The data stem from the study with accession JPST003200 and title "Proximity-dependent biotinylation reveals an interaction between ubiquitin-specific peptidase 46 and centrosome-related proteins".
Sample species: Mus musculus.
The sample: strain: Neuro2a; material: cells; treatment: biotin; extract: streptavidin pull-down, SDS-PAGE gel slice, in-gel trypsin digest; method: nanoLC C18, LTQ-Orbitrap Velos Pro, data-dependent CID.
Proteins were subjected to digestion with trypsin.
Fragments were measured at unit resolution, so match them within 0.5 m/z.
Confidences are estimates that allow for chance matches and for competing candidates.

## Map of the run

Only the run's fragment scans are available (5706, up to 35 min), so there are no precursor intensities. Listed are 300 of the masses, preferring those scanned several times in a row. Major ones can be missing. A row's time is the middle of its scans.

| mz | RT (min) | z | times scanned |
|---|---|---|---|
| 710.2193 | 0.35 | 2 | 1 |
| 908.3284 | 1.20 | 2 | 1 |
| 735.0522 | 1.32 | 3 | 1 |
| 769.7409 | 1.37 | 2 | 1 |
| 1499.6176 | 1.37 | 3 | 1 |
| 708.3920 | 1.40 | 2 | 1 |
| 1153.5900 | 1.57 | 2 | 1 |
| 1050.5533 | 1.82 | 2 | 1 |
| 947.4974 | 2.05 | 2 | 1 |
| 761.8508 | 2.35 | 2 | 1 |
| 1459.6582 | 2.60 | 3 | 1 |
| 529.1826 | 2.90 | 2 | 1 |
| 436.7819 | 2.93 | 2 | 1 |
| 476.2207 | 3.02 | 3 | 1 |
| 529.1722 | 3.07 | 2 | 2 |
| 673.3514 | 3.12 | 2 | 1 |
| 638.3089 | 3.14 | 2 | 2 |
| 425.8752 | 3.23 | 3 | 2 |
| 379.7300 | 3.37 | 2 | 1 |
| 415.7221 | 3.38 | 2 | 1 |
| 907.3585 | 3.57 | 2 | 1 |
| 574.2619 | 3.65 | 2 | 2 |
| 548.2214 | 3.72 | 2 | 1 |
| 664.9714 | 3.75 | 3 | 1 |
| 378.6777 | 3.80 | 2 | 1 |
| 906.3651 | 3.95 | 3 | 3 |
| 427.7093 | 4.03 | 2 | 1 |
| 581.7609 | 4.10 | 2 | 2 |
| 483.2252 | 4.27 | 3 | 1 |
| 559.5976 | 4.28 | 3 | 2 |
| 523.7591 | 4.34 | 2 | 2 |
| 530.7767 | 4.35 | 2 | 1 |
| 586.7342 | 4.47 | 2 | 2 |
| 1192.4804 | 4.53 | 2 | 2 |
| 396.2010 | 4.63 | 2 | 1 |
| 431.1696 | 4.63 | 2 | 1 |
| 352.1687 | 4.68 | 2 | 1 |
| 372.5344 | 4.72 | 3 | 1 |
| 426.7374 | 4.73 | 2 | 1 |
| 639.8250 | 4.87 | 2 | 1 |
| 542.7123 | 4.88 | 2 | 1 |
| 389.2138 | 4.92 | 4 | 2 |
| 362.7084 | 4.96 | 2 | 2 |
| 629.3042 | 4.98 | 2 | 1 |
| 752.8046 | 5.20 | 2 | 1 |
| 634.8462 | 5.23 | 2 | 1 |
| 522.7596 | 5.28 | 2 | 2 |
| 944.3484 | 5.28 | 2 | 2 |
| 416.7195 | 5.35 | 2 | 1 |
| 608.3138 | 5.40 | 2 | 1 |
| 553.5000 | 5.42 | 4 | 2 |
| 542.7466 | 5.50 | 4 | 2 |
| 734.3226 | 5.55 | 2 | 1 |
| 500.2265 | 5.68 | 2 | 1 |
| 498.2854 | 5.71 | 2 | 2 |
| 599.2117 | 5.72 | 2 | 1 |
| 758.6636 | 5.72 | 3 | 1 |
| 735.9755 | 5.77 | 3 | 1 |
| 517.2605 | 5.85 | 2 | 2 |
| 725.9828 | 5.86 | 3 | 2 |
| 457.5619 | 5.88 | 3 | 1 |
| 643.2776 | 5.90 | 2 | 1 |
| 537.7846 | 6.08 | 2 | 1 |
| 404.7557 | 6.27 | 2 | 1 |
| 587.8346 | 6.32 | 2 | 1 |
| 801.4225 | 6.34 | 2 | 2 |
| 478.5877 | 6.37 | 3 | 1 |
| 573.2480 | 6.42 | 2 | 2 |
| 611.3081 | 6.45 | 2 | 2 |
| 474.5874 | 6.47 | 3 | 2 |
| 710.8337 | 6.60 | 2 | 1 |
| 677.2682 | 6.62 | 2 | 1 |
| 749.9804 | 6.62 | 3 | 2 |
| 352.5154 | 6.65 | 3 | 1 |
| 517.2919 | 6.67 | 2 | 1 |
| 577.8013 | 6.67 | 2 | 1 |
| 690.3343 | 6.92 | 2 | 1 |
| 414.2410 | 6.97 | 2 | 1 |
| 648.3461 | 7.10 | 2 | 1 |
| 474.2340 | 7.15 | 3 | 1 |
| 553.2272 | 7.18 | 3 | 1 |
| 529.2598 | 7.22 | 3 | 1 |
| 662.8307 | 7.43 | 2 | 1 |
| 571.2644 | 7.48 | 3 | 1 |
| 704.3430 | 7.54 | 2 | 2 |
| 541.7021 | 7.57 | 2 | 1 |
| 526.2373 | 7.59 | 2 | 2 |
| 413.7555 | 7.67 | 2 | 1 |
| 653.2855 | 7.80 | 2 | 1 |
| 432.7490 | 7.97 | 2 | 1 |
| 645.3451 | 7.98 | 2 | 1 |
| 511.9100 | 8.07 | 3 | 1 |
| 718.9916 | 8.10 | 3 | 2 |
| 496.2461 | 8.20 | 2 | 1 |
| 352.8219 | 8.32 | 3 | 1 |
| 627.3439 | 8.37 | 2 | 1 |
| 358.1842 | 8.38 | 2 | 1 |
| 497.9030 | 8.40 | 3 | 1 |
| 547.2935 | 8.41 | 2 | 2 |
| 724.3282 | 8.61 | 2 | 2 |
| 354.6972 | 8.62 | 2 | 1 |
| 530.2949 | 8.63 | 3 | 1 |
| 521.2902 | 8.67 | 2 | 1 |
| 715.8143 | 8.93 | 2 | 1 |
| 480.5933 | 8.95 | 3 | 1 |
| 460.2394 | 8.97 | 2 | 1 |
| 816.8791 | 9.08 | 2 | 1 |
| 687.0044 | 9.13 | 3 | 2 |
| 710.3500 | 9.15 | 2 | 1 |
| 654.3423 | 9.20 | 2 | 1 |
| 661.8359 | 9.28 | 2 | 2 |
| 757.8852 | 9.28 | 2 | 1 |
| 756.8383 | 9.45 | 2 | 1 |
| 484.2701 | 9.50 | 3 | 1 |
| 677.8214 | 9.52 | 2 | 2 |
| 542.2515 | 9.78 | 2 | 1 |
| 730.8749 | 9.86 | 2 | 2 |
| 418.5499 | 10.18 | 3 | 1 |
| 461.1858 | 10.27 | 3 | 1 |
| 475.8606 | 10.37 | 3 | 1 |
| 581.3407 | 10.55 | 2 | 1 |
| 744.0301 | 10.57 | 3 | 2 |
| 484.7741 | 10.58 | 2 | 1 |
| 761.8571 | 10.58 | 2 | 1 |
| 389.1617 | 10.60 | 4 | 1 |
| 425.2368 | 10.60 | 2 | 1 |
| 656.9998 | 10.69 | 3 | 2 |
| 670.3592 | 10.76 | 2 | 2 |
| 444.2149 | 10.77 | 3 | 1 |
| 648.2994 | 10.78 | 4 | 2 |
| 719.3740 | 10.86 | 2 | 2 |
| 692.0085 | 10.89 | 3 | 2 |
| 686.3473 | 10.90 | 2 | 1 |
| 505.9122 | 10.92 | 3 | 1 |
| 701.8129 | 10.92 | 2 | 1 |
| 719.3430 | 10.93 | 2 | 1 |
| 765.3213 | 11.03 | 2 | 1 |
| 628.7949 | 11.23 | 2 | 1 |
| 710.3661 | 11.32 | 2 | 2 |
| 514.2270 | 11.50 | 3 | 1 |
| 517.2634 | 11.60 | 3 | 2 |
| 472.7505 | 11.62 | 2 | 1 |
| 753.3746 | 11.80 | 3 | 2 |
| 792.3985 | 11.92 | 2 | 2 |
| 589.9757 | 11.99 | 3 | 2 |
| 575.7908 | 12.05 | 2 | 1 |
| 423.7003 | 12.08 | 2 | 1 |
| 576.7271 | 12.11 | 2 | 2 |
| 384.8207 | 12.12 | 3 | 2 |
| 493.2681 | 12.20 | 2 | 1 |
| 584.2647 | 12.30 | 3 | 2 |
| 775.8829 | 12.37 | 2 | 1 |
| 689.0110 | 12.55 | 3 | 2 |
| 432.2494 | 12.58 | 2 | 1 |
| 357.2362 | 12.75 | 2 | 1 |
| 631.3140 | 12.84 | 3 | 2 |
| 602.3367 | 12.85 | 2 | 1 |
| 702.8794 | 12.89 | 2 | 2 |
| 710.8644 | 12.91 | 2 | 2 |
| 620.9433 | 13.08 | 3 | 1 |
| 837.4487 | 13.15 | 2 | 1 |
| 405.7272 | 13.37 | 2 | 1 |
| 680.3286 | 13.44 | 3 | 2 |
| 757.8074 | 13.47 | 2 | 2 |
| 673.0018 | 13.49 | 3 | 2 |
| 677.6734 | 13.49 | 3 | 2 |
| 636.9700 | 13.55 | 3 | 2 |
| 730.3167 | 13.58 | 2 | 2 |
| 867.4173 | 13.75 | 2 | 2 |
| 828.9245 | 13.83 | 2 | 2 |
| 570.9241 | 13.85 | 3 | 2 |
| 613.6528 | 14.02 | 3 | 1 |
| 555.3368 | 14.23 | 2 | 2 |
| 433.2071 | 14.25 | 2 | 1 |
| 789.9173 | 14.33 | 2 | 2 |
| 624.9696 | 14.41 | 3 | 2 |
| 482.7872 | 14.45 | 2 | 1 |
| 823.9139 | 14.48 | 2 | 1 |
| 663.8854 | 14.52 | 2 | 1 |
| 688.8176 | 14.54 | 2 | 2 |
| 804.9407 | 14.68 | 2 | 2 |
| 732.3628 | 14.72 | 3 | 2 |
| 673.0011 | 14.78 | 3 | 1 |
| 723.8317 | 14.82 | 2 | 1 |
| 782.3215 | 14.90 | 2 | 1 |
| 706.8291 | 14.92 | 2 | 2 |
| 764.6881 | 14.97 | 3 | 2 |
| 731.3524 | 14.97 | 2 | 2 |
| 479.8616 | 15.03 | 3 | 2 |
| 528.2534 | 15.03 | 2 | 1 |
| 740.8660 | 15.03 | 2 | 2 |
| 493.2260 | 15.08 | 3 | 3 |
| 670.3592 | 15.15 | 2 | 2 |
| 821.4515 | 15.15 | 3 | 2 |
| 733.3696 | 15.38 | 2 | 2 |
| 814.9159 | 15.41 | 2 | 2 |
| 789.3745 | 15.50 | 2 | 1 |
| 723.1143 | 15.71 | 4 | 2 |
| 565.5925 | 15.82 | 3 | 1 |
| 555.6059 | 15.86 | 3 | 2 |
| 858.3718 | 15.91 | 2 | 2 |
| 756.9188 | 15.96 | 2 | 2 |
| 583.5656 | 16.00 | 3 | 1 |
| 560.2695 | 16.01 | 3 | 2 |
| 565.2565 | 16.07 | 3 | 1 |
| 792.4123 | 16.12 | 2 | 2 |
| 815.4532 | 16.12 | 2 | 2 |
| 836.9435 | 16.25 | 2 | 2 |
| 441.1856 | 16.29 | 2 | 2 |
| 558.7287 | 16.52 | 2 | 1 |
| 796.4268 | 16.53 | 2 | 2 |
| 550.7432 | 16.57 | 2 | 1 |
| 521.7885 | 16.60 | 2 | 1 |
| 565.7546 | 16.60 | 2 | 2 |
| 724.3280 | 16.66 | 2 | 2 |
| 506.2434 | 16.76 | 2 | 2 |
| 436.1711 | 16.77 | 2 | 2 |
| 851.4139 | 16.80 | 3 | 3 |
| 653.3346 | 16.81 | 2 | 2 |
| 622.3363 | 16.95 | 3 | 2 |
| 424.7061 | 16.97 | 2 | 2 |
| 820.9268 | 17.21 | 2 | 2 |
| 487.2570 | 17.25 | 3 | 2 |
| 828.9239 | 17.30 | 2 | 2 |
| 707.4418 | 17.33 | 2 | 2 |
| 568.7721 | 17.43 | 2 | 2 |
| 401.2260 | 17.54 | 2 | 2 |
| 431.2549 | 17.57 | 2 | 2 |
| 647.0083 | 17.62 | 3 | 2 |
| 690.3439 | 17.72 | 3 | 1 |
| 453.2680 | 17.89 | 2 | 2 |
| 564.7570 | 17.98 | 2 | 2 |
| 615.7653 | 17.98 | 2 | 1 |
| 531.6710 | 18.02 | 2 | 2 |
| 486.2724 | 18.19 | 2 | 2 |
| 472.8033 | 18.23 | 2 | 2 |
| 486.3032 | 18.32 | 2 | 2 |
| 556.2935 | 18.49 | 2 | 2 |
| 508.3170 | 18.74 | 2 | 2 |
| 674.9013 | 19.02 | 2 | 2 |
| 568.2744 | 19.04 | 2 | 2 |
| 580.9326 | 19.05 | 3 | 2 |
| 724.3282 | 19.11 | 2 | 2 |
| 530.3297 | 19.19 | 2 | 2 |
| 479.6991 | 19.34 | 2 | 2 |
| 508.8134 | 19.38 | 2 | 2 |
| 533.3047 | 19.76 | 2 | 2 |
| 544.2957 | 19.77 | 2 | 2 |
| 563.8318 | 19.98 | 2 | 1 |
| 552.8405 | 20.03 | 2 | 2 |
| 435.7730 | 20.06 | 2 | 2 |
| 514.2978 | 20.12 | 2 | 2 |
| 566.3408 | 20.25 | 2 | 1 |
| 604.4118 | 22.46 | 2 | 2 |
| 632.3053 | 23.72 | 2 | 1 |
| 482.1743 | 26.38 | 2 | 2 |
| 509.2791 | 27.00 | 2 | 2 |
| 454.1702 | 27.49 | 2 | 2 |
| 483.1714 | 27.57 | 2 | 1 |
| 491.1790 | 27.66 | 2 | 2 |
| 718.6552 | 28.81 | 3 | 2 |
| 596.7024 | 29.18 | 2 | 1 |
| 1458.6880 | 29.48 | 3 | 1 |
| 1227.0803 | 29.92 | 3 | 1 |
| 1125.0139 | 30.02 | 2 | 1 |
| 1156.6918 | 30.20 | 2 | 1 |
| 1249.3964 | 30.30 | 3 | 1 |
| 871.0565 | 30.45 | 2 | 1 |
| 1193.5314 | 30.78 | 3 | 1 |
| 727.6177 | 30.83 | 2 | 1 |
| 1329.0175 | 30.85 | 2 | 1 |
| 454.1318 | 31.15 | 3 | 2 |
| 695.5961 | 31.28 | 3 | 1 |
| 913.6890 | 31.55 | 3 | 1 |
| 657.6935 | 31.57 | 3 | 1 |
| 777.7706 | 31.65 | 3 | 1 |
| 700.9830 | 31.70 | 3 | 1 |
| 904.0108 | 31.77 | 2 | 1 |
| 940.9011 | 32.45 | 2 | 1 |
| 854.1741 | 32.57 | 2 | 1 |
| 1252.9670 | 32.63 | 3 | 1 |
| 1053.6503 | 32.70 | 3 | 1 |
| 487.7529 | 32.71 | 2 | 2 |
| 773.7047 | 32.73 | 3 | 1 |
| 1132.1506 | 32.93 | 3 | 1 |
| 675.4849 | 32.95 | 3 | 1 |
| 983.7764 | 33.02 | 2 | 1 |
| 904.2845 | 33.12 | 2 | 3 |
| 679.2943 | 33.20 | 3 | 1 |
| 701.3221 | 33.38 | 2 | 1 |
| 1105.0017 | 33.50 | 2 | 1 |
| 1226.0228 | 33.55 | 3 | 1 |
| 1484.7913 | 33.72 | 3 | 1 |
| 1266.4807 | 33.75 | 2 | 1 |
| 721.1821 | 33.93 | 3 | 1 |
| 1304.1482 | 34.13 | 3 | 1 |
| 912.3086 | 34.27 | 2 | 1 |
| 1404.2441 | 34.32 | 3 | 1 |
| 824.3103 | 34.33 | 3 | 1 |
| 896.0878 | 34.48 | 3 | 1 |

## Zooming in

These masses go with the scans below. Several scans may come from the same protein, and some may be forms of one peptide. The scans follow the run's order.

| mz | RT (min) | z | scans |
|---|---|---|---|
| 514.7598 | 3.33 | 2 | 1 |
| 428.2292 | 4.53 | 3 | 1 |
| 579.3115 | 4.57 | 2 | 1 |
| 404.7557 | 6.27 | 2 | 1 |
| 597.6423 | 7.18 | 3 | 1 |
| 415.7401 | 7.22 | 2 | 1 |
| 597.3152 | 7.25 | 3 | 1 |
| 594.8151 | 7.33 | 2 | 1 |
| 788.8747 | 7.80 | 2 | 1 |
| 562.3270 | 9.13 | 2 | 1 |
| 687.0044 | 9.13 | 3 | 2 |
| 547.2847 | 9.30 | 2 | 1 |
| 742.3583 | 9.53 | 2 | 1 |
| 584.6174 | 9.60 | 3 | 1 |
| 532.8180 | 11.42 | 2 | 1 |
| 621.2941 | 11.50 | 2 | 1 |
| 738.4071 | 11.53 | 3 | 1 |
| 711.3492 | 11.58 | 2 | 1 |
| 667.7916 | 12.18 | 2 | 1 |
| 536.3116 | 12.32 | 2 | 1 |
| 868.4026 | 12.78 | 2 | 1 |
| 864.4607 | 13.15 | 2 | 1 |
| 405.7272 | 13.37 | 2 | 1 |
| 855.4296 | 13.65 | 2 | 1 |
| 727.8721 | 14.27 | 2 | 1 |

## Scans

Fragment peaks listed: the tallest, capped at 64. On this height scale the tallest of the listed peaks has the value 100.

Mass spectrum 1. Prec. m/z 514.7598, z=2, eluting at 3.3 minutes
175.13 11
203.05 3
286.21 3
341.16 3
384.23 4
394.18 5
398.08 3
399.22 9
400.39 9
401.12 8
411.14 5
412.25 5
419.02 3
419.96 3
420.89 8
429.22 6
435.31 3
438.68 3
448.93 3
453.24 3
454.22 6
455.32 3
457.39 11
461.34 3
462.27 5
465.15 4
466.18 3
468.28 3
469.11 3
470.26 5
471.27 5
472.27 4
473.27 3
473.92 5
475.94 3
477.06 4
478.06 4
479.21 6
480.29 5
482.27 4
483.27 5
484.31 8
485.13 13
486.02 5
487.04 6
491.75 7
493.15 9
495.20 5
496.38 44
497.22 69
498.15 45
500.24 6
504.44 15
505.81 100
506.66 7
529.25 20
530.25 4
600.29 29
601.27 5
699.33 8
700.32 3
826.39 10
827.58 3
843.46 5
Matched peaks:
m/z 175.13: y1
m/z 529.25: y4
m/z 600.29: y5
m/z 699.33: y6
m/z 843.46: y8
m/z 429.22: b5
m/z 500.24: b6
m/z 286.21: y2-H2O
m/z 411.14: b5-H2O
m/z 482.27: b6-H2O
m/z 483.27: b6-NH3
m/z 826.39: y8-NH3 or a9
m/z 505.81: parent-H2O++
m/z 530.25: y4 isotope
m/z 601.27: y5 isotope
m/z 700.32: y6 isotope
Putative peptide: ANGSVAPQER (0.99)
Protein: PH domain leucine-rich repeat-containing protein phosphatase 1 (Phlpp1, Q8CHE4)

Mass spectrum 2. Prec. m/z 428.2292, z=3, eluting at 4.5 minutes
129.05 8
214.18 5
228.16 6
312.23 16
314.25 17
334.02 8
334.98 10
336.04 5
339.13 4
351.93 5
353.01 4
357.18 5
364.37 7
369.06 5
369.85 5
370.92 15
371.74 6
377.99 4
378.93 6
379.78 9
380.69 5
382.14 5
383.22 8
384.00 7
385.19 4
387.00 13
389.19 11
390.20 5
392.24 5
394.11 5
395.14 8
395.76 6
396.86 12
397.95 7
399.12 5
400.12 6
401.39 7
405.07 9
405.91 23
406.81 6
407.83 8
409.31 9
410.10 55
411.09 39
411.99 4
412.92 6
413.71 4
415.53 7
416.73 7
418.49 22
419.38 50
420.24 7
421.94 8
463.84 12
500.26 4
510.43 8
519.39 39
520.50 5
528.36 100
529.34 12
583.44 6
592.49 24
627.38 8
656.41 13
Matched peaks:
m/z 312.23: y2
m/z 627.38: y5
m/z 314.25: y5++
m/z 463.84: y8++
m/z 592.49: y10++
m/z 228.16: b2
m/z 357.18: b3
m/z 656.41: b6
m/z 409.31: y3-H2O
m/z 519.39: y9-H2O++
m/z 528.36: y4 or y9++
Putative peptide: VKEGLEVTDHR (0.99)
Protein: Acetyl-CoA carboxylase 2 (Acacb, E9Q4Z2)

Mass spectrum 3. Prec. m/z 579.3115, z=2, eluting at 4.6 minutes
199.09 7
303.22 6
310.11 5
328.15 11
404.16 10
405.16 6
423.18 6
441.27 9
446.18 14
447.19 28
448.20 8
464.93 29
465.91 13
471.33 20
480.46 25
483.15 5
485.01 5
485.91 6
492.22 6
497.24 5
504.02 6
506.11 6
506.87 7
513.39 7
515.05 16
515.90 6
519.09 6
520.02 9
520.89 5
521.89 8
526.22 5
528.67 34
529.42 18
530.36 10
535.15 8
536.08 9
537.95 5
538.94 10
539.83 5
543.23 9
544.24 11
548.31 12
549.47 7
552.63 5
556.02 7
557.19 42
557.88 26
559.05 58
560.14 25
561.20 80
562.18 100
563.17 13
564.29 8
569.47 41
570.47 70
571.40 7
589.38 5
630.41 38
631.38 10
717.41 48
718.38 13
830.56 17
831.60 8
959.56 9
Matched peaks:
m/z 303.22: y2
m/z 630.41: y5
m/z 717.41: y6
m/z 830.56: y7
m/z 959.56: y8
m/z 480.46: y8++
m/z 528.67: y9++
m/z 199.09: b2
m/z 328.15: b3
m/z 441.27: b4
m/z 520.02: y9-H2O++
m/z 310.11: b3-H2O
m/z 423.18: b4-H2O
m/z 570.47: parent-H2O++
m/z 631.38: y5 isotope
m/z 718.38: y6 isotope
m/z 831.60: y7 isotope
Putative peptide: TPELSPTERK (0.99)
Protein: Acetyl-CoA carboxylase 1 (Acaca, Q5SWU9)

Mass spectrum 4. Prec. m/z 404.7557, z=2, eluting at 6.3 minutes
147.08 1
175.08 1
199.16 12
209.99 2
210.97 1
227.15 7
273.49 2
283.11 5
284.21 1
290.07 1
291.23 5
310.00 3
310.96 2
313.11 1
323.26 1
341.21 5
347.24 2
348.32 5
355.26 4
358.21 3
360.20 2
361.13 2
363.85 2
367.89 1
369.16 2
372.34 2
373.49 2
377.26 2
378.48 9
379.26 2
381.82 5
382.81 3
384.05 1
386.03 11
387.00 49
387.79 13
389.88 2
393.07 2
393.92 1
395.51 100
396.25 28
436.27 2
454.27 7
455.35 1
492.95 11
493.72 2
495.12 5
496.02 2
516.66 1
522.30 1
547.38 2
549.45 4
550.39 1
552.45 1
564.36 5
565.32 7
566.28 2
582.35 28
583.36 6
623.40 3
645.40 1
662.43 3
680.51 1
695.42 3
Matched peaks:
m/z 341.21: y3
m/z 454.27: y4
m/z 582.35: y5
m/z 695.42: y6
m/z 348.32: y6++
m/z 227.15: b2
m/z 355.26: b3
m/z 662.43: b6
m/z 564.36: y5-H2O
m/z 565.32: y5-NH3
m/z 199.16: a2
m/z 395.51: parent-H2O++
m/z 455.35: y4 isotope
m/z 566.28: y5-NH3 isotope
m/z 583.36: y5 isotope
Putative peptide: LLQLGHK (0.99)
Protein: PH domain leucine-rich repeat-containing protein phosphatase 1 (Phlpp1, Q8CHE4)

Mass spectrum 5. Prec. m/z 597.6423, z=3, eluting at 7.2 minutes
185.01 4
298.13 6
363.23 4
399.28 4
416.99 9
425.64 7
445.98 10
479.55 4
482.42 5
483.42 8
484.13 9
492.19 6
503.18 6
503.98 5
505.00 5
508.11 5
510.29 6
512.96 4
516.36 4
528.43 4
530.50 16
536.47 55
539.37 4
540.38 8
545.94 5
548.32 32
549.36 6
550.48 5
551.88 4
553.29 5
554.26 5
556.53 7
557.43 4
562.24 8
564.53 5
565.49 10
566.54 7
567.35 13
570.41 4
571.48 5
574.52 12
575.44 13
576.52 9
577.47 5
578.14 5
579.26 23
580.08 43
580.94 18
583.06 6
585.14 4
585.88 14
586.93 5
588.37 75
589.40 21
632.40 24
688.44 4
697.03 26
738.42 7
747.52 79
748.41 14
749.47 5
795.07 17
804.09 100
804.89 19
Matched peaks:
m/z 363.23: y3
m/z 492.19: y4
m/z 482.42: y9++
m/z 632.40: y12++
m/z 697.03: y13++
m/z 747.52: y14++
m/z 804.09: y15++
m/z 536.47: y15+++
m/z 185.01: b2
m/z 298.13: b3
m/z 399.28: b4
m/z 528.43: b5
m/z 795.07: y15-H2O++
m/z 510.29: b5-H2O
Putative peptide: AIITEDGKVN(deam)GVTESTR (0.90)
Protein: PH domain leucine-rich repeat-containing protein phosphatase 1 (Phlpp1, Q8CHE4)

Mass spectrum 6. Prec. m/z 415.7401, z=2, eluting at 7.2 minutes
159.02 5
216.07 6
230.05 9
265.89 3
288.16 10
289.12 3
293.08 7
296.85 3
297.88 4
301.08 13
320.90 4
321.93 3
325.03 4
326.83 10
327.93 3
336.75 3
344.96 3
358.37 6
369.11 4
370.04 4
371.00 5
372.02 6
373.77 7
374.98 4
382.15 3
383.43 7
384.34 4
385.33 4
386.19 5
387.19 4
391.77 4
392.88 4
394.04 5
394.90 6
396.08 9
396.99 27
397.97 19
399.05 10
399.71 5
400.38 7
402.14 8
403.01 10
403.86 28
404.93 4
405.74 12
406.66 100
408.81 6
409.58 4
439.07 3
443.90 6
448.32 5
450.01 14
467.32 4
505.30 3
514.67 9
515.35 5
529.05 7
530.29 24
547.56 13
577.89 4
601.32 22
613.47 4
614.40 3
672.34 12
Matched peaks:
m/z 288.16: y2
m/z 530.29: y4
m/z 601.32: y5
m/z 672.34: y6
m/z 159.02: b2
m/z 230.05: b3
m/z 301.08: b4
m/z 406.66: parent-H2O++
Putative peptide: TGAALEIR (0.90)
Protein: Autophagy-related protein 2 homolog B (Atg2b, Q80XK6)

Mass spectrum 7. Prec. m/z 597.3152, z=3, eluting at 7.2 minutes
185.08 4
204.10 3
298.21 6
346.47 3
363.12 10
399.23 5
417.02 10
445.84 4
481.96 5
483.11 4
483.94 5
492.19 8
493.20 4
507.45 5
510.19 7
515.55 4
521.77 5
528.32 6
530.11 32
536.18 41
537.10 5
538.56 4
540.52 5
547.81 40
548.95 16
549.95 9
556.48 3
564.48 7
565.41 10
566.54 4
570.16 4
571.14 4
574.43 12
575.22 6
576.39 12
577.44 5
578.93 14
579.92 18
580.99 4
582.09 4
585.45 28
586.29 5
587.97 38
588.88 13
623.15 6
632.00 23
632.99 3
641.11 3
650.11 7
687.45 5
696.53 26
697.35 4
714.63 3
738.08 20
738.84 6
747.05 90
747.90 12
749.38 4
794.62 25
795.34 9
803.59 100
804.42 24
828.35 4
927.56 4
Against scan 5, this peptide measures about 0.98 Da lighter. Shared peaks include scan 5's b4, b5, y3, y4, y9++, y12++, y14++ and y15+++.
Matched peaks:
m/z 363.12: y3
m/z 492.19: y4
m/z 749.38: y7
m/z 481.96: y9++
m/z 574.43: y11++
m/z 632.00: y12++
m/z 696.53: y13++
m/z 747.05: y14++
m/z 803.59: y15++
m/z 536.18: y15+++
m/z 185.08: b2
m/z 298.21: b3
m/z 399.23: b4
m/z 528.32: b5
m/z 828.35: b8
m/z 927.56: b9
m/z 576.39: y5-NH3
m/z 565.41: y11-H2O++
m/z 738.08: y14-H2O++
m/z 794.62: y15-H2O++
m/z 577.44: y5-NH3 isotope
Putative peptide: AIITEDGKVNGVTESTR (0.99)
Protein: PH domain leucine-rich repeat-containing protein phosphatase 1 (Phlpp1, Q8CHE4)

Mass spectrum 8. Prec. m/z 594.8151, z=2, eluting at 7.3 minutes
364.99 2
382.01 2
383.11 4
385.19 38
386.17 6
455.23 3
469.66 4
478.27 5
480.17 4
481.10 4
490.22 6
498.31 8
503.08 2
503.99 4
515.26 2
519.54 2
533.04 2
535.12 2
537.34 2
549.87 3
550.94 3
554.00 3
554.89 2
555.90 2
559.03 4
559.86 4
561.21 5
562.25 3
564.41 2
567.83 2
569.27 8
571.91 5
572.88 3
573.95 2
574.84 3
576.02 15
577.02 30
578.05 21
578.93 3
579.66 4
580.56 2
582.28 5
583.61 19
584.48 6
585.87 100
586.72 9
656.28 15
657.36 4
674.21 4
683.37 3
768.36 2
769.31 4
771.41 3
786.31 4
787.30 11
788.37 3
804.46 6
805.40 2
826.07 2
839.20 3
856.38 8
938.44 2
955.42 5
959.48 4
Matched peaks:
m/z 385.19: y3
m/z 498.31: y4
m/z 569.27: y5
m/z 656.28: y6
m/z 771.41: y7
m/z 959.48: y9
m/z 804.46: b8
m/z 674.21: b7-NH3
m/z 786.31: b8-H2O
m/z 787.30: b8-NH3
m/z 585.87: parent-H2O++
m/z 657.36: y6 isotope
m/z 788.37: b8-NH3 isotope
m/z 805.40: b8 isotope
Putative peptide: QTTSDSAIPIR (0.99)
Protein: Acetyl-CoA carboxylase 2 (Acacb, E9Q4Z2)

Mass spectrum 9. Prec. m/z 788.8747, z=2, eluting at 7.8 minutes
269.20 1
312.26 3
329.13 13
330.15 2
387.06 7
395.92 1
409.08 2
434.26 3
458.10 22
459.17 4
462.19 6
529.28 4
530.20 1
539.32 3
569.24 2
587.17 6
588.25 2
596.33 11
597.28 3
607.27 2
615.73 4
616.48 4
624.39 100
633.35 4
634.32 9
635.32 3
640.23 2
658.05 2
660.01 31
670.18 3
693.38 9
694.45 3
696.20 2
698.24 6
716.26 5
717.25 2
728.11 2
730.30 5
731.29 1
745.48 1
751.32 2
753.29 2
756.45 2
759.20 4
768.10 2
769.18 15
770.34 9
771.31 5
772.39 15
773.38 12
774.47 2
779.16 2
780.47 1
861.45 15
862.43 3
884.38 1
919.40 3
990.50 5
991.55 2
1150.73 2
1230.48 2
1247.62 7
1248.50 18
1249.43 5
Matched peaks:
m/z 329.13: y3
m/z 539.32: y5
m/z 596.33: y6
m/z 693.38: y7
m/z 861.45: y9
m/z 990.50: y10
m/z 1247.62: y12
m/z 624.39: y12++
m/z 660.01: y13++
m/z 587.17: b5
m/z 716.26: b6
m/z 1248.50: b12
m/z 772.39: y8-H2O
m/z 569.24: b5-H2O
m/z 698.24: b6-H2O
m/z 769.18: b7-H2O
m/z 588.25: b5 isotope
m/z 597.28: y6 isotope
m/z 694.45: y7 isotope
m/z 717.25: b6 isotope
m/z 770.34: b7-H2O isotope
m/z 862.43: y9 isotope
m/z 991.55: y10 isotope
m/z 1249.43: b12 isotope
Putative peptide: EEAPC(cam)EAPPGPLPGR (0.99)
Protein: PH domain leucine-rich repeat-containing protein phosphatase 1 (Phlpp1, Q8CHE4)

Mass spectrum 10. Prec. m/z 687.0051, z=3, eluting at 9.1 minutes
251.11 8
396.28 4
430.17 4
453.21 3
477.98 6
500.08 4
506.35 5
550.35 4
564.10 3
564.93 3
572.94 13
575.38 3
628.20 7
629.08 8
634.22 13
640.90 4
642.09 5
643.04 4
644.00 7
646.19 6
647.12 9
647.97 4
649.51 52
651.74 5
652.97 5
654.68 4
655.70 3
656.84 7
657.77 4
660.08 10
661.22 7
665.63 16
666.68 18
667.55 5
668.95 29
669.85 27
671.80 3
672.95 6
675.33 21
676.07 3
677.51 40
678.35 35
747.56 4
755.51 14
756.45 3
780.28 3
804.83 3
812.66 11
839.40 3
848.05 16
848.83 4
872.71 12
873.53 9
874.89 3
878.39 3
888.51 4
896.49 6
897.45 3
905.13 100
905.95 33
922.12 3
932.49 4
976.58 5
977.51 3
Matched peaks:
m/z 634.22: y5
m/z 932.49: y8
m/z 755.51: y13++
m/z 848.05: y15++
m/z 905.13: y16++
m/z 649.51: y17+++
m/z 251.11: b2
m/z 647.12: b6
m/z 656.84: b12++
m/z 780.28: b7-H2O
m/z 812.66: y14++ or b15++
m/z 647.97: b6 isotope
Putative peptide: IHNANPELTDGQIQAM(ox)LR + a sodium ion in place of a proton (+21.982 Da) (site open) (0.90)
Protein: Acetyl-CoA carboxylase 1 (Acaca, Q5SWU9)

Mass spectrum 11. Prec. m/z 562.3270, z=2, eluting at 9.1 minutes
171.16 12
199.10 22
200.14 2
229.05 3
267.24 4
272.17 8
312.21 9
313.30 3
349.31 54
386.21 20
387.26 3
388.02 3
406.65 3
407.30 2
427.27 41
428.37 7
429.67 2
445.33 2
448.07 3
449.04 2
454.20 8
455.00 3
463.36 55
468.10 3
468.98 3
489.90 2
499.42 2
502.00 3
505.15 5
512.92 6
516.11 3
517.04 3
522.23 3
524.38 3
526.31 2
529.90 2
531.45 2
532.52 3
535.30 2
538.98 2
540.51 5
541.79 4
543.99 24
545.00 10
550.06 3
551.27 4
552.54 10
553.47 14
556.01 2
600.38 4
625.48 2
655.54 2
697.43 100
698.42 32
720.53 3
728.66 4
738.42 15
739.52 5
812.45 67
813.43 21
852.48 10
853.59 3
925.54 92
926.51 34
Matched peaks:
m/z 272.17: y2
m/z 386.21: y3
m/z 499.42: y4
m/z 600.38: y5
m/z 697.43: y6
m/z 349.31: y6++
m/z 812.45: y7
m/z 925.54: y8
m/z 463.36: y8++
m/z 199.10: b2
m/z 312.21: b3
m/z 427.27: b4
m/z 524.38: b5
m/z 625.48: b6
m/z 738.42: b7
m/z 852.48: b8
m/z 454.20: y8-H2O++
m/z 171.16: a2
m/z 553.47: parent-H2O++
m/z 387.26: y3 isotope
m/z 428.37: b4 isotope
m/z 698.42: y6 isotope
m/z 739.52: b7 isotope
m/z 813.43: y7 isotope
m/z 853.59: b8 isotope
m/z 926.51: y8 isotope
Putative peptide: VVIDPTINPR (0.99)
Protein: Acetyl-CoA carboxylase 1 (Acaca, Q5SWU9)

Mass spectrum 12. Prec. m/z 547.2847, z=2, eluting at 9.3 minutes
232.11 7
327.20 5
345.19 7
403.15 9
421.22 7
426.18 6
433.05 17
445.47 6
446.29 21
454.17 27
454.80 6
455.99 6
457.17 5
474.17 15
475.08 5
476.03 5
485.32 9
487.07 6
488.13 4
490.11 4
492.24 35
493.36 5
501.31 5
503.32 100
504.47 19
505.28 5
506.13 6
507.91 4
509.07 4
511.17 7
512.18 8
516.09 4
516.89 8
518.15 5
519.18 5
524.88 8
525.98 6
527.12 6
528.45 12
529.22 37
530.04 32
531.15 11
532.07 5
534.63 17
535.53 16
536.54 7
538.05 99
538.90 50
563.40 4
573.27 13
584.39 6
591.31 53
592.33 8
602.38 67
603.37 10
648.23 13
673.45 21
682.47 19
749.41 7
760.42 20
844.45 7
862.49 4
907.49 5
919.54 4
Matched peaks:
m/z 232.11: y2
m/z 345.19: y3
m/z 446.29: y4
m/z 503.32: y5
m/z 602.38: y6
m/z 673.45: y7
m/z 760.42: y8
m/z 907.49: y9
m/z 421.22: b4
m/z 492.24: b5
m/z 591.31: b6
m/z 648.23: b7
m/z 749.41: b8
m/z 862.49: b9
m/z 919.54: b10
m/z 327.20: y3-H2O
m/z 485.32: y5-H2O
m/z 584.39: y6-H2O
m/z 403.15: b4-H2O
m/z 474.17: b5-H2O
m/z 573.27: b6-H2O
m/z 844.45: b9-H2O
m/z 538.05: parent-H2O++
m/z 475.08: b5-H2O isotope
m/z 493.36: b5 isotope
m/z 504.47: y5 isotope
m/z 592.33: b6 isotope
m/z 603.37: y6 isotope
Putative peptide: ADFSAVGTIGR (0.99)
Protein: PH domain leucine-rich repeat-containing protein phosphatase 1 (Phlpp1, Q8CHE4)

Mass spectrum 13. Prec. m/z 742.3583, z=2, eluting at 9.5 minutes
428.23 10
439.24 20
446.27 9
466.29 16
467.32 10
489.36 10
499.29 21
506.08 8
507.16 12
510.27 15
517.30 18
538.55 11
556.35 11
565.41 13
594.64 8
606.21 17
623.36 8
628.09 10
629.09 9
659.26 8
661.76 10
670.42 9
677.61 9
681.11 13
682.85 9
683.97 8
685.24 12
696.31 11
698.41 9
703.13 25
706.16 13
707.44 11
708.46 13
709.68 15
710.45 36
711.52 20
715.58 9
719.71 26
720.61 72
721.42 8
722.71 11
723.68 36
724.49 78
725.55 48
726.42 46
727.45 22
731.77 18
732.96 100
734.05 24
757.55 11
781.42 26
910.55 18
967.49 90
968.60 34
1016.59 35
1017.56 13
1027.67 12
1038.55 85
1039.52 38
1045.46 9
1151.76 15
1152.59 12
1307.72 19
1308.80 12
Matched peaks:
m/z 439.24: y3
m/z 510.27: y4
m/z 623.36: y5
m/z 710.45: y6
m/z 781.42: y7
m/z 910.55: y8
m/z 967.49: y9
m/z 1038.55: y10
m/z 1151.76: y11
m/z 670.42: y13++
m/z 446.27: b5
m/z 517.30: b6
m/z 1045.46: b12
m/z 428.23: b5-H2O
m/z 499.29: b6-H2O
m/z 556.35: b7-H2O
m/z 685.24: b8-H2O
m/z 489.36: a6
m/z 732.96: parent-H2O++
m/z 711.52: y6 isotope
m/z 968.60: y9 isotope
m/z 1039.52: y10 isotope
m/z 1152.59: y11 isotope
Putative peptide: GSGMIAGEASLAYEK (0.99)
Protein: Acetyl-CoA carboxylase 2 (Acacb, E9Q4Z2)

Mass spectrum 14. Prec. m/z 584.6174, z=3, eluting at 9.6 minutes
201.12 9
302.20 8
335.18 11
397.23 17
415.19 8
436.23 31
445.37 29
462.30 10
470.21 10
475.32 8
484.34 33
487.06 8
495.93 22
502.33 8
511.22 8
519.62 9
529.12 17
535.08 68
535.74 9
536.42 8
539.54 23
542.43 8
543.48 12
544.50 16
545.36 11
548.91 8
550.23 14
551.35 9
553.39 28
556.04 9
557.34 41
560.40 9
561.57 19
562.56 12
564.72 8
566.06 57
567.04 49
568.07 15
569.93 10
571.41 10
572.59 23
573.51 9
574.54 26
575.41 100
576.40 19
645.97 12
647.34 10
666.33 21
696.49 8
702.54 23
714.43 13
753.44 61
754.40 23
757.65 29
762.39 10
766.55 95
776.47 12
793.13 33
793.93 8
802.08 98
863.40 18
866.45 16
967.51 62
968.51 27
Matched peaks:
m/z 462.30: y4
m/z 762.39: y7
m/z 863.40: y8
m/z 436.23: b4
m/z 550.23: b5
m/z 776.47: b7
m/z 445.37: b8++
m/z 495.93: b9++
m/z 553.39: b10++
m/z 645.97: b12++
m/z 702.54: b13++
m/z 766.55: b14++
m/z 802.08: b15++
m/z 793.13: b15-H2O++
m/z 647.34: y6 or b6
Putative peptide: IHNANPELTDGQIQAM (0.99)
Protein: Acetyl-CoA carboxylase 1 (Acaca, Q5SWU9)

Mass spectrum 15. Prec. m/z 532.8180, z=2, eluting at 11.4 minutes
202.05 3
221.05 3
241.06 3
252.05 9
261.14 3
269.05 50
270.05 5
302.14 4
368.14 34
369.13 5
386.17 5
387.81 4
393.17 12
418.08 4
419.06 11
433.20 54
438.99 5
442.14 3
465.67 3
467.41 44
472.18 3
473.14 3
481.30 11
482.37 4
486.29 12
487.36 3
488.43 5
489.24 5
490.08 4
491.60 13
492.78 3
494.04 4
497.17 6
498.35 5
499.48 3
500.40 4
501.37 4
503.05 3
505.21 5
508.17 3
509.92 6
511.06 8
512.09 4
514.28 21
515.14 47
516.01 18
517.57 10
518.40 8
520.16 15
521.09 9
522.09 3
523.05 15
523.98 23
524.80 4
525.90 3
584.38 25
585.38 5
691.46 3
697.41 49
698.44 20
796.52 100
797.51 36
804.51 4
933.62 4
Matched peaks:
m/z 261.14: y3
m/z 584.38: y6
m/z 697.41: y7
m/z 796.52: y8
m/z 933.62: y9
m/z 467.41: y9++
m/z 269.05: b2
m/z 368.14: b3
m/z 481.30: b4
m/z 691.46: b6
m/z 804.51: b7
m/z 252.05: b2-NH3
m/z 241.06: a2
m/z 523.98: parent-H2O++
m/z 369.13: b3 isotope
m/z 482.37: b4 isotope
m/z 585.38: y6 isotope
m/z 698.44: y7 isotope
m/z 797.51: y8 isotope
Putative peptide: MHVLPLIGGK (0.99)
Protein: PH domain leucine-rich repeat-containing protein phosphatase 1 (Phlpp1, Q8CHE4)

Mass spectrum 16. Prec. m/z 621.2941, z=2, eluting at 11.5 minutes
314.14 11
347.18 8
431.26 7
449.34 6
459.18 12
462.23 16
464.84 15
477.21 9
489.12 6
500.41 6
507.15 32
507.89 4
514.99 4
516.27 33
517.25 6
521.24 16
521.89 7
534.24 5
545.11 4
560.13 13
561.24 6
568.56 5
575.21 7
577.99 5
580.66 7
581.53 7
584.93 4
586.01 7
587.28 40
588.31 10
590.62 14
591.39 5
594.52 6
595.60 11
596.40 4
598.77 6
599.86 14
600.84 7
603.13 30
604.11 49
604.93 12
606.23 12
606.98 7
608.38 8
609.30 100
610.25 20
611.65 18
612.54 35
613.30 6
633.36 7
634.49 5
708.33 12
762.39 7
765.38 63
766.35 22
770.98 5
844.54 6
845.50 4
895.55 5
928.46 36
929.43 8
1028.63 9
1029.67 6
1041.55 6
Matched peaks:
m/z 347.18: y3
m/z 462.23: y4
m/z 609.30: y5
m/z 708.33: y6
m/z 765.38: y7
m/z 928.46: y8
m/z 464.84: y8++
m/z 1041.55: y9
m/z 521.24: y9++
m/z 314.14: b3
m/z 477.21: b4
m/z 534.24: b5
m/z 633.36: b6
m/z 895.55: b8
m/z 459.18: b4-H2O
m/z 516.27: b5-H2O
m/z 762.39: b7-H2O
m/z 449.34: a4
m/z 612.54: parent-H2O++
m/z 517.25: b5-H2O isotope
m/z 610.25: y5 isotope
m/z 766.35: y7 isotope
m/z 929.43: y8 isotope
Putative peptide: EALYGVFDGDR (0.99)
Protein: PH domain leucine-rich repeat-containing protein phosphatase 1 (Phlpp1, Q8CHE4)

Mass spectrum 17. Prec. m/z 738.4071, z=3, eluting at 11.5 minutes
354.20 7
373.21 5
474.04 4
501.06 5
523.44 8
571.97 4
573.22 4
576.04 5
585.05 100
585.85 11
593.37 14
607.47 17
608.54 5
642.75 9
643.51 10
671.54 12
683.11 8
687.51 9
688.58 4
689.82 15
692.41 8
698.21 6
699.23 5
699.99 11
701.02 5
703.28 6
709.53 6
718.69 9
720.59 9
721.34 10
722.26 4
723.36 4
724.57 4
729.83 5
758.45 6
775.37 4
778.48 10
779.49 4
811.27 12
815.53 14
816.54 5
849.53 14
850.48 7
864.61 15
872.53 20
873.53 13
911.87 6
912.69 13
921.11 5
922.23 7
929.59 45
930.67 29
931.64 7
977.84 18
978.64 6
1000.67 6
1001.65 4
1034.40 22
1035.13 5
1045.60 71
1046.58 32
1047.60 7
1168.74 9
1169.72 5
Matched peaks:
m/z 687.51: y6
m/z 758.45: y7
m/z 815.53: y8
m/z 872.53: y9
m/z 929.59: y10
m/z 1000.67: y11
m/z 1168.74: y13
m/z 585.05: y13++
m/z 683.11: y15++
m/z 718.69: y16++
m/z 811.27: y19++
m/z 354.20: b4
m/z 593.37: b7
m/z 778.48: b10
m/z 849.53: b11
m/z 1045.60: b13
m/z 523.44: b13++
m/z 571.97: b14++
m/z 607.47: b15++
m/z 642.75: b16++
m/z 671.54: b17++
m/z 699.99: b18++
m/z 864.61: b22++
m/z 921.11: b23++
m/z 977.84: b24++
m/z 1034.40: b25++ or y24-H2O++
m/z 688.58: y6 isotope
m/z 779.49: b10 isotope
m/z 816.54: y8 isotope
m/z 850.48: b11 isotope
m/z 873.53: y9 isotope
m/z 1001.65: y11 isotope
m/z 1046.58: b13 isotope
m/z 1169.72: y13 isotope
Putative peptide: GAPQPAAGGAAPVPAAGGGANSLLLK (0.99)
Protein: PH domain leucine-rich repeat-containing protein phosphatase 1 (Phlpp1, Q8CHE4)

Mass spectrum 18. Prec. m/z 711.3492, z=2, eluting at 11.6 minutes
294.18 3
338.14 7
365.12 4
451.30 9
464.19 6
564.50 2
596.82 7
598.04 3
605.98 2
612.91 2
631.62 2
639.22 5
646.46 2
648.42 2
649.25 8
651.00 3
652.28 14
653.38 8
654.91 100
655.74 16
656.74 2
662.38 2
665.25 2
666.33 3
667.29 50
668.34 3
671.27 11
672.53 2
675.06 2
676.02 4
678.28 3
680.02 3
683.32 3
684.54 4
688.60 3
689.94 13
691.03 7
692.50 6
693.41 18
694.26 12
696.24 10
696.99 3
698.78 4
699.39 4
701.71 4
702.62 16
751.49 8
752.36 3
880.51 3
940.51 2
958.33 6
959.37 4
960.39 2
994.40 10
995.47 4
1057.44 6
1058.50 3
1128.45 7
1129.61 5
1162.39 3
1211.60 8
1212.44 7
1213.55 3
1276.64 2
Matched peaks:
m/z 294.18: y2
m/z 365.12: y3
m/z 464.19: y4
m/z 652.28: y6
m/z 751.49: y7
m/z 880.51: y8
m/z 994.40: y9
m/z 1211.60: y11
m/z 654.91: y12++
m/z 671.27: b6
m/z 958.33: b9
m/z 1057.44: b10
m/z 1128.45: b11
m/z 702.62: parent-H2O++
m/z 653.38: y6 isotope
m/z 959.37: b9 isotope
m/z 995.47: y9 isotope
m/z 1058.50: b10 isotope
m/z 1129.61: b11 isotope
m/z 1212.44: y11 isotope
Putative peptide: LPGC(cam)NEVGMVAFK (0.99)
Protein: Acetyl-CoA carboxylase 2 (Acacb, E9Q4Z2)

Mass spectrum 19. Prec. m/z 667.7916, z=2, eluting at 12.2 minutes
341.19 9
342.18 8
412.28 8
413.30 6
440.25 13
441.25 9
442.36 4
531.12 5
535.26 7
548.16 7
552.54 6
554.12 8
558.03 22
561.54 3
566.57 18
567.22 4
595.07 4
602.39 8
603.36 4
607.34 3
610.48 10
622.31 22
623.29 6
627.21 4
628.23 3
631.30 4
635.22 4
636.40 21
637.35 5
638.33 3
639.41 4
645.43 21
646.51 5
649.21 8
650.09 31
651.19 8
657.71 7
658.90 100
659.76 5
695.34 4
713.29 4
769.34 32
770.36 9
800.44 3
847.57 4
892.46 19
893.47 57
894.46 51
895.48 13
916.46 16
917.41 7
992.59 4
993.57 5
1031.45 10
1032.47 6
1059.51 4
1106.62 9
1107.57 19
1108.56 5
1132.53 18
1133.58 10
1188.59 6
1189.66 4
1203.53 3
Matched peaks:
m/z 535.26: y4
m/z 622.31: y5
m/z 769.34: y6
m/z 916.46: y7
m/z 1031.45: y8
m/z 1132.53: y9
m/z 1203.53: y10
m/z 602.39: y10++
m/z 713.29: b6
m/z 800.44: b7
m/z 1059.51: b9
m/z 1188.59: b10
m/z 548.16: b5-H2O
m/z 695.34: b6-H2O
m/z 658.90: parent-H2O++
m/z 623.29: y5 isotope
m/z 770.36: y6 isotope
m/z 917.41: y7 isotope
m/z 1032.47: y8 isotope
m/z 1133.58: y9 isotope
m/z 1189.66: b10 isotope
Putative peptide: MATDFFSC(cam)VEK (0.99)
Protein: Autophagy-related protein 2 homolog B (Atg2b, Q80XK6)

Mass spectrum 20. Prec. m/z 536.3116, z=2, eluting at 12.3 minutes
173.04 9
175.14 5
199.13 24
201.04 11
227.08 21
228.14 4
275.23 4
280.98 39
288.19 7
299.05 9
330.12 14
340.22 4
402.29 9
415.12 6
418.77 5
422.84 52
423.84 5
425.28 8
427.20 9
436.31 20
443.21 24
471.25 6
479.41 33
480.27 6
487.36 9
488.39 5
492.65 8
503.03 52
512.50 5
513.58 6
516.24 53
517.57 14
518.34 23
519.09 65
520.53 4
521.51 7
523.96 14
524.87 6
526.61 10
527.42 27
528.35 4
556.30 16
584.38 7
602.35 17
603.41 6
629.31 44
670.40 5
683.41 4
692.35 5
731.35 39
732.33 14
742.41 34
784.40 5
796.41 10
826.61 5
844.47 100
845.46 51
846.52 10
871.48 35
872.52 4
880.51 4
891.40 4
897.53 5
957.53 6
Matched peaks:
m/z 175.14: y1
m/z 288.19: y2
m/z 402.29: y3
m/z 516.24: y4
m/z 629.31: y5
m/z 742.41: y6
m/z 871.48: y7
m/z 436.31: y7++
m/z 201.04: b2
m/z 330.12: b3
m/z 443.21: b4
m/z 556.30: b5
m/z 670.40: b6
m/z 784.40: b7
m/z 897.53: b8
m/z 427.20: y7-H2O++
m/z 425.28: b4-H2O
m/z 880.51: b8-NH3
m/z 173.04: a2
m/z 527.42: parent-H2O++
m/z 872.52: y7 isotope
Putative peptide: SLELLNNIR (0.99)
Protein: PH domain leucine-rich repeat-containing protein phosphatase 1 (Phlpp1, Q8CHE4)

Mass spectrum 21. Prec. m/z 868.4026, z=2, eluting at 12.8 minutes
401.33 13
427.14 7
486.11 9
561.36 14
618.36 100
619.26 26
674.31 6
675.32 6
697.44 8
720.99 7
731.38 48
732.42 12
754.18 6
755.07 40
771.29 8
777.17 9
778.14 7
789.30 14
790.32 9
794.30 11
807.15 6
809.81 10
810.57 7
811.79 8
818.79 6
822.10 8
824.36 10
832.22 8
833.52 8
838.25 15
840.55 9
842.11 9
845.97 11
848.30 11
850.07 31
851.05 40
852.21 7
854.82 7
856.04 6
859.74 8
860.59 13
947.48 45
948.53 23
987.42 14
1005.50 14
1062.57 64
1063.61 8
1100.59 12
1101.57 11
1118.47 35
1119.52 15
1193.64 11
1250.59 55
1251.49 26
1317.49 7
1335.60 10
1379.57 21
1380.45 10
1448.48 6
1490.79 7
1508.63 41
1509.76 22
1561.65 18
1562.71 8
Matched peaks:
m/z 401.33: y3
m/z 561.36: y4
m/z 618.36: y5
m/z 731.38: y6
m/z 860.59: y7
m/z 947.48: y8
m/z 1062.57: y9
m/z 1193.64: y10
m/z 1250.59: y11
m/z 1379.57: y12
m/z 1508.63: y13
m/z 755.07: y13++
m/z 818.79: y14++
m/z 486.11: b4
m/z 674.31: b6
m/z 789.30: b7
m/z 1005.50: b9
m/z 1118.47: b10
m/z 1335.60: b12
m/z 1448.48: b13
m/z 1561.65: b14
m/z 1490.79: y13-H2O
m/z 771.29: b7-H2O
m/z 987.42: b9-H2O
m/z 1317.49: b12-H2O
m/z 848.30: a8
m/z 859.74: parent-H2O++
m/z 619.26: y5 isotope
m/z 732.42: y6 isotope
m/z 948.53: y8 isotope
m/z 1063.61: y9 isotope
m/z 1119.52: b10 isotope
m/z 1251.49: y11 isotope
m/z 1380.45: y12 isotope
m/z 1509.76: y13 isotope
m/z 1562.71: b14 isotope
Putative peptide: VQEEGMDSEIGC(cam)LIR (0.99)
Protein: PH domain leucine-rich repeat-containing protein phosphatase 1 (Phlpp1, Q8CHE4)

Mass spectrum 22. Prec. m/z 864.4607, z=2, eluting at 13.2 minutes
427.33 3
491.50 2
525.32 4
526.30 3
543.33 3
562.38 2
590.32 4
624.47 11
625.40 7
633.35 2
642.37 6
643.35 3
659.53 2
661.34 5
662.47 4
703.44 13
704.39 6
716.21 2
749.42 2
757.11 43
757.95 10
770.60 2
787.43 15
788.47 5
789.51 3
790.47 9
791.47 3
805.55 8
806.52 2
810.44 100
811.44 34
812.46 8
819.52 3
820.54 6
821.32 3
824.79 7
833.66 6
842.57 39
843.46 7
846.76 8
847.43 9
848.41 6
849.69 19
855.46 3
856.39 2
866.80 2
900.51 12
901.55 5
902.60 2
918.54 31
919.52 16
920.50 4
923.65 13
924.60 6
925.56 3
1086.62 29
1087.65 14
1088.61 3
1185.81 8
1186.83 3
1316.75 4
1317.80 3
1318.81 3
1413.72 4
Matched peaks:
m/z 810.44: y7
m/z 923.65: y8
m/z 1086.62: y9
m/z 1185.81: y10
m/z 1316.75: y11
m/z 757.11: y13++
m/z 543.33: b5
m/z 642.37: b6
m/z 805.55: b7
m/z 918.54: b8
m/z 525.32: b5-H2O
m/z 624.47: b6-H2O
m/z 787.43: b7-H2O
m/z 900.51: b8-H2O
m/z 643.35: b6 isotope
m/z 806.52: b7 isotope
m/z 811.44: y7 isotope
m/z 919.52: b8 isotope
m/z 924.60: y8 isotope
m/z 1087.65: y9 isotope
m/z 1186.83: y10 isotope
m/z 1317.80: y11 isotope
Putative peptide: SQPVMVYIPPQAELR (0.99)
Protein: Acetyl-CoA carboxylase 1 (Acaca, Q5SWU9)

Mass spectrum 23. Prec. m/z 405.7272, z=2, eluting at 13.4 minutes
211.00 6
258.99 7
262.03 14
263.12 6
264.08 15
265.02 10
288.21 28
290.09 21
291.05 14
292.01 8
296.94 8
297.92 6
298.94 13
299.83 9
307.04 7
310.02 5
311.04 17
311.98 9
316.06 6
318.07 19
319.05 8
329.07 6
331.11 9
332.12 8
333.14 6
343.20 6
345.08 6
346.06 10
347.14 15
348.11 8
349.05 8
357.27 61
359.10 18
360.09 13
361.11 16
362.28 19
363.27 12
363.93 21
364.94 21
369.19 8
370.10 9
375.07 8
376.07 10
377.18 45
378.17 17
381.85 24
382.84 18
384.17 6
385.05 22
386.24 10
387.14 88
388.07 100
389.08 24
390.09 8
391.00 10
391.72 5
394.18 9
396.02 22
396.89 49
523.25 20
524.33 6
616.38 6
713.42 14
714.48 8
Matched peaks:
m/z 288.21: y2
m/z 616.38: y5
m/z 713.42: y6
m/z 357.27: y6++
m/z 394.18: b4
m/z 523.25: b5
m/z 377.18: b4-NH3
m/z 396.89: parent-H2O++
m/z 524.33: b5 isotope
m/z 714.48: y6 isotope
Putative peptide: PPQAELR (0.90)
Protein: Acetyl-CoA carboxylase 1 (Acaca, Q5SWU9)

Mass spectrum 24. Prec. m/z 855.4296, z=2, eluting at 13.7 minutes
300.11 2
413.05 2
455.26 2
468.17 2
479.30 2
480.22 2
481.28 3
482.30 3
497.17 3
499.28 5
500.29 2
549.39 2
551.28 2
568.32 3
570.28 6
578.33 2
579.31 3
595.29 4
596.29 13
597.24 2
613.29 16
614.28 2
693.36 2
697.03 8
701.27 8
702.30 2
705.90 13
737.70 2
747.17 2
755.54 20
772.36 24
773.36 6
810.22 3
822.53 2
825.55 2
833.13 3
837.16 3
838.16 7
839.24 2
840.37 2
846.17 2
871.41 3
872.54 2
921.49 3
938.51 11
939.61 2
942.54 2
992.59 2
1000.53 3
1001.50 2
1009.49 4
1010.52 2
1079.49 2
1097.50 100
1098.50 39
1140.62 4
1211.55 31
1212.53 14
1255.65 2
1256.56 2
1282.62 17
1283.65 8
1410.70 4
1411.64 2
Matched peaks:
m/z 455.26: y4
m/z 570.28: y5
m/z 701.27: y6
m/z 772.36: y7
m/z 871.41: y8
m/z 1000.53: y9
m/z 1097.50: y10
m/z 549.39: y10++
m/z 1211.55: y11
m/z 1282.62: y12
m/z 1410.70: y13
m/z 705.90: y13++
m/z 755.54: y14++
m/z 300.11: b3
m/z 499.28: b5
m/z 613.29: b6
m/z 938.51: b9
m/z 1009.49: b10
m/z 1140.62: b11
m/z 1255.65: b12
m/z 1079.49: y10-H2O
m/z 481.28: b5-H2O
m/z 595.29: b6-H2O
m/z 596.29: b6-NH3
m/z 693.36: b7-NH3
m/z 921.49: b9-NH3
m/z 500.29: b5 isotope
m/z 597.24: b6-NH3 isotope
m/z 614.28: b6 isotope
m/z 702.30: y6 isotope
m/z 773.36: y7 isotope
m/z 872.54: y8 isotope
m/z 939.61: b9 isotope
m/z 1001.50: y9 isotope
m/z 1010.52: b10 isotope
m/z 1098.50: y10 isotope
m/z 1212.53: y11 isotope
m/z 1256.56: b12 isotope
m/z 1283.65: y12 isotope
m/z 1411.64: y13 isotope
Putative peptide: SLVQANPEVAMDSIVH (0.99)
Protein: Acetyl-CoA carboxylase 1 (Acaca, Q5SWU9)

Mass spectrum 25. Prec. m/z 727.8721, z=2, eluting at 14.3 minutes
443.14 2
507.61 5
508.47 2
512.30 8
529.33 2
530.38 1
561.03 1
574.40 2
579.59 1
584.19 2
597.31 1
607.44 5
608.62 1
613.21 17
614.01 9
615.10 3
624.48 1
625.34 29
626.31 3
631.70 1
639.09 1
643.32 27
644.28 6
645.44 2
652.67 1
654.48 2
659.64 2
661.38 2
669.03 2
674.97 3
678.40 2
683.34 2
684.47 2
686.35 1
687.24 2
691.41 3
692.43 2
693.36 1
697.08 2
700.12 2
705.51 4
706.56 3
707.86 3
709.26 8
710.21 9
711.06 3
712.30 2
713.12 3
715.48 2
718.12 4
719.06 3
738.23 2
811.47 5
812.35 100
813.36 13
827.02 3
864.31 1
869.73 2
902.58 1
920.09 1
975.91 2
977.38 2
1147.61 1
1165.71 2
Matched peaks:
m/z 529.33: y5
m/z 715.48: y7
m/z 812.35: y8
m/z 643.32: b6
m/z 811.47: b8
m/z 625.34: b6-H2O
m/z 512.30: b5-H2O or y5-NH3
m/z 813.36: y8 isotope
Putative peptide: TVELSIPADPANLD (0.90)
Protein: Acetyl-CoA carboxylase 1 (Acaca, Q5SWU9)

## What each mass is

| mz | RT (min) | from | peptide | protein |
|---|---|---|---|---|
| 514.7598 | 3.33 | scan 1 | ANGSVAPQER | Phlpp1 |
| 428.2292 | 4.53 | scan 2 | VKEGLEVTDHR | Acacb |
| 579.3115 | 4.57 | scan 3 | TPELSPTERK | Acaca |
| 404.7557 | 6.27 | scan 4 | LLQLGHK | Phlpp1 |
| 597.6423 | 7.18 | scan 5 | AIITEDGKVN(deam)GVTESTR | Phlpp1 |
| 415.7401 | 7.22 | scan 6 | TGAALEIR | Atg2b |
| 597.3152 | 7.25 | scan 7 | AIITEDGKVNGVTESTR | Phlpp1 |
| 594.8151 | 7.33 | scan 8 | QTTSDSAIPIR | Acacb |
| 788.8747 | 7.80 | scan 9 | EEAPC(cam)EAPPGPLPGR | Phlpp1 |
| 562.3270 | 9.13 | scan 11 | VVIDPTINPR | Acaca |
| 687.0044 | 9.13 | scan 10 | IHNANPELTDGQIQAM(ox)LR plus a sodium ion in place of a proton (+21.982 Da), site not determined | Acaca |
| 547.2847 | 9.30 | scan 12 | ADFSAVGTIGR | Phlpp1 |
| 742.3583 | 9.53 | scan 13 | GSGMIAGEASLAYEK | Acacb |
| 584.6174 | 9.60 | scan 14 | IHNANPELTDGQIQAM | Acaca |
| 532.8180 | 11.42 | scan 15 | MHVLPLIGGK | Phlpp1 |
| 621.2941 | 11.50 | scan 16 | EALYGVFDGDR | Phlpp1 |
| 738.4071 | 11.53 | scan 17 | GAPQPAAGGAAPVPAAGGGANSLLLK | Phlpp1 |
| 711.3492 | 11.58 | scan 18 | LPGC(cam)NEVGMVAFK | Acacb |
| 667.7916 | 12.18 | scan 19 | MATDFFSC(cam)VEK | Atg2b |
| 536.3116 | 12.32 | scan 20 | SLELLNNIR | Phlpp1 |
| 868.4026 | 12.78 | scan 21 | VQEEGMDSEIGC(cam)LIR | Phlpp1 |
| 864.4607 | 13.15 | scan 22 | SQPVMVYIPPQAELR | Acaca |
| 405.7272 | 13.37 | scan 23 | PPQAELR | Acaca |
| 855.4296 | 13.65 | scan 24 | SLVQANPEVAMDSIVH | Acaca |
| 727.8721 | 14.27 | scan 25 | TVELSIPADPANLD | Acaca |

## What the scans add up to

- Scans 1, 4, 5, 7, 9, 12, 15, 16, 17, 20 and 21: 10 peptides of PH domain leucine-rich repeat-containing protein phosphatase 1 (Phlpp1, Q8CHE4). These scans cover residues 52-66, 77-102, 209-215, 464-478, 538-547, 1103-1111, 1159-1169, 1280-1296, 1566-1576 and 1579-1588 of its 1687 residues.
- Scans 2, 8, 13 and 18: 4 peptides of Acetyl-CoA carboxylase 2 (Acacb, E9Q4Z2). These scans cover residues 1519-1529, 1628-1638, 1752-1764 and 1900-1914 of its 2448 residues.
- Scans 3, 10, 11, 14, 22, 23, 24 and 25: 8 peptides of Acetyl-CoA carboxylase 1 (Acaca, Q5SWU9). These scans cover residues 1991-2004, 2074-2088, 2093-2102, 2152-2161, 2231-2248 and 2305-2320 of its 2345 residues.
- Scans 6 and 19: 2 peptides of Autophagy-related protein 2 homolog B (Atg2b, Q80XK6). These scans cover residues 184-191 and 538-548 of its 2075 residues.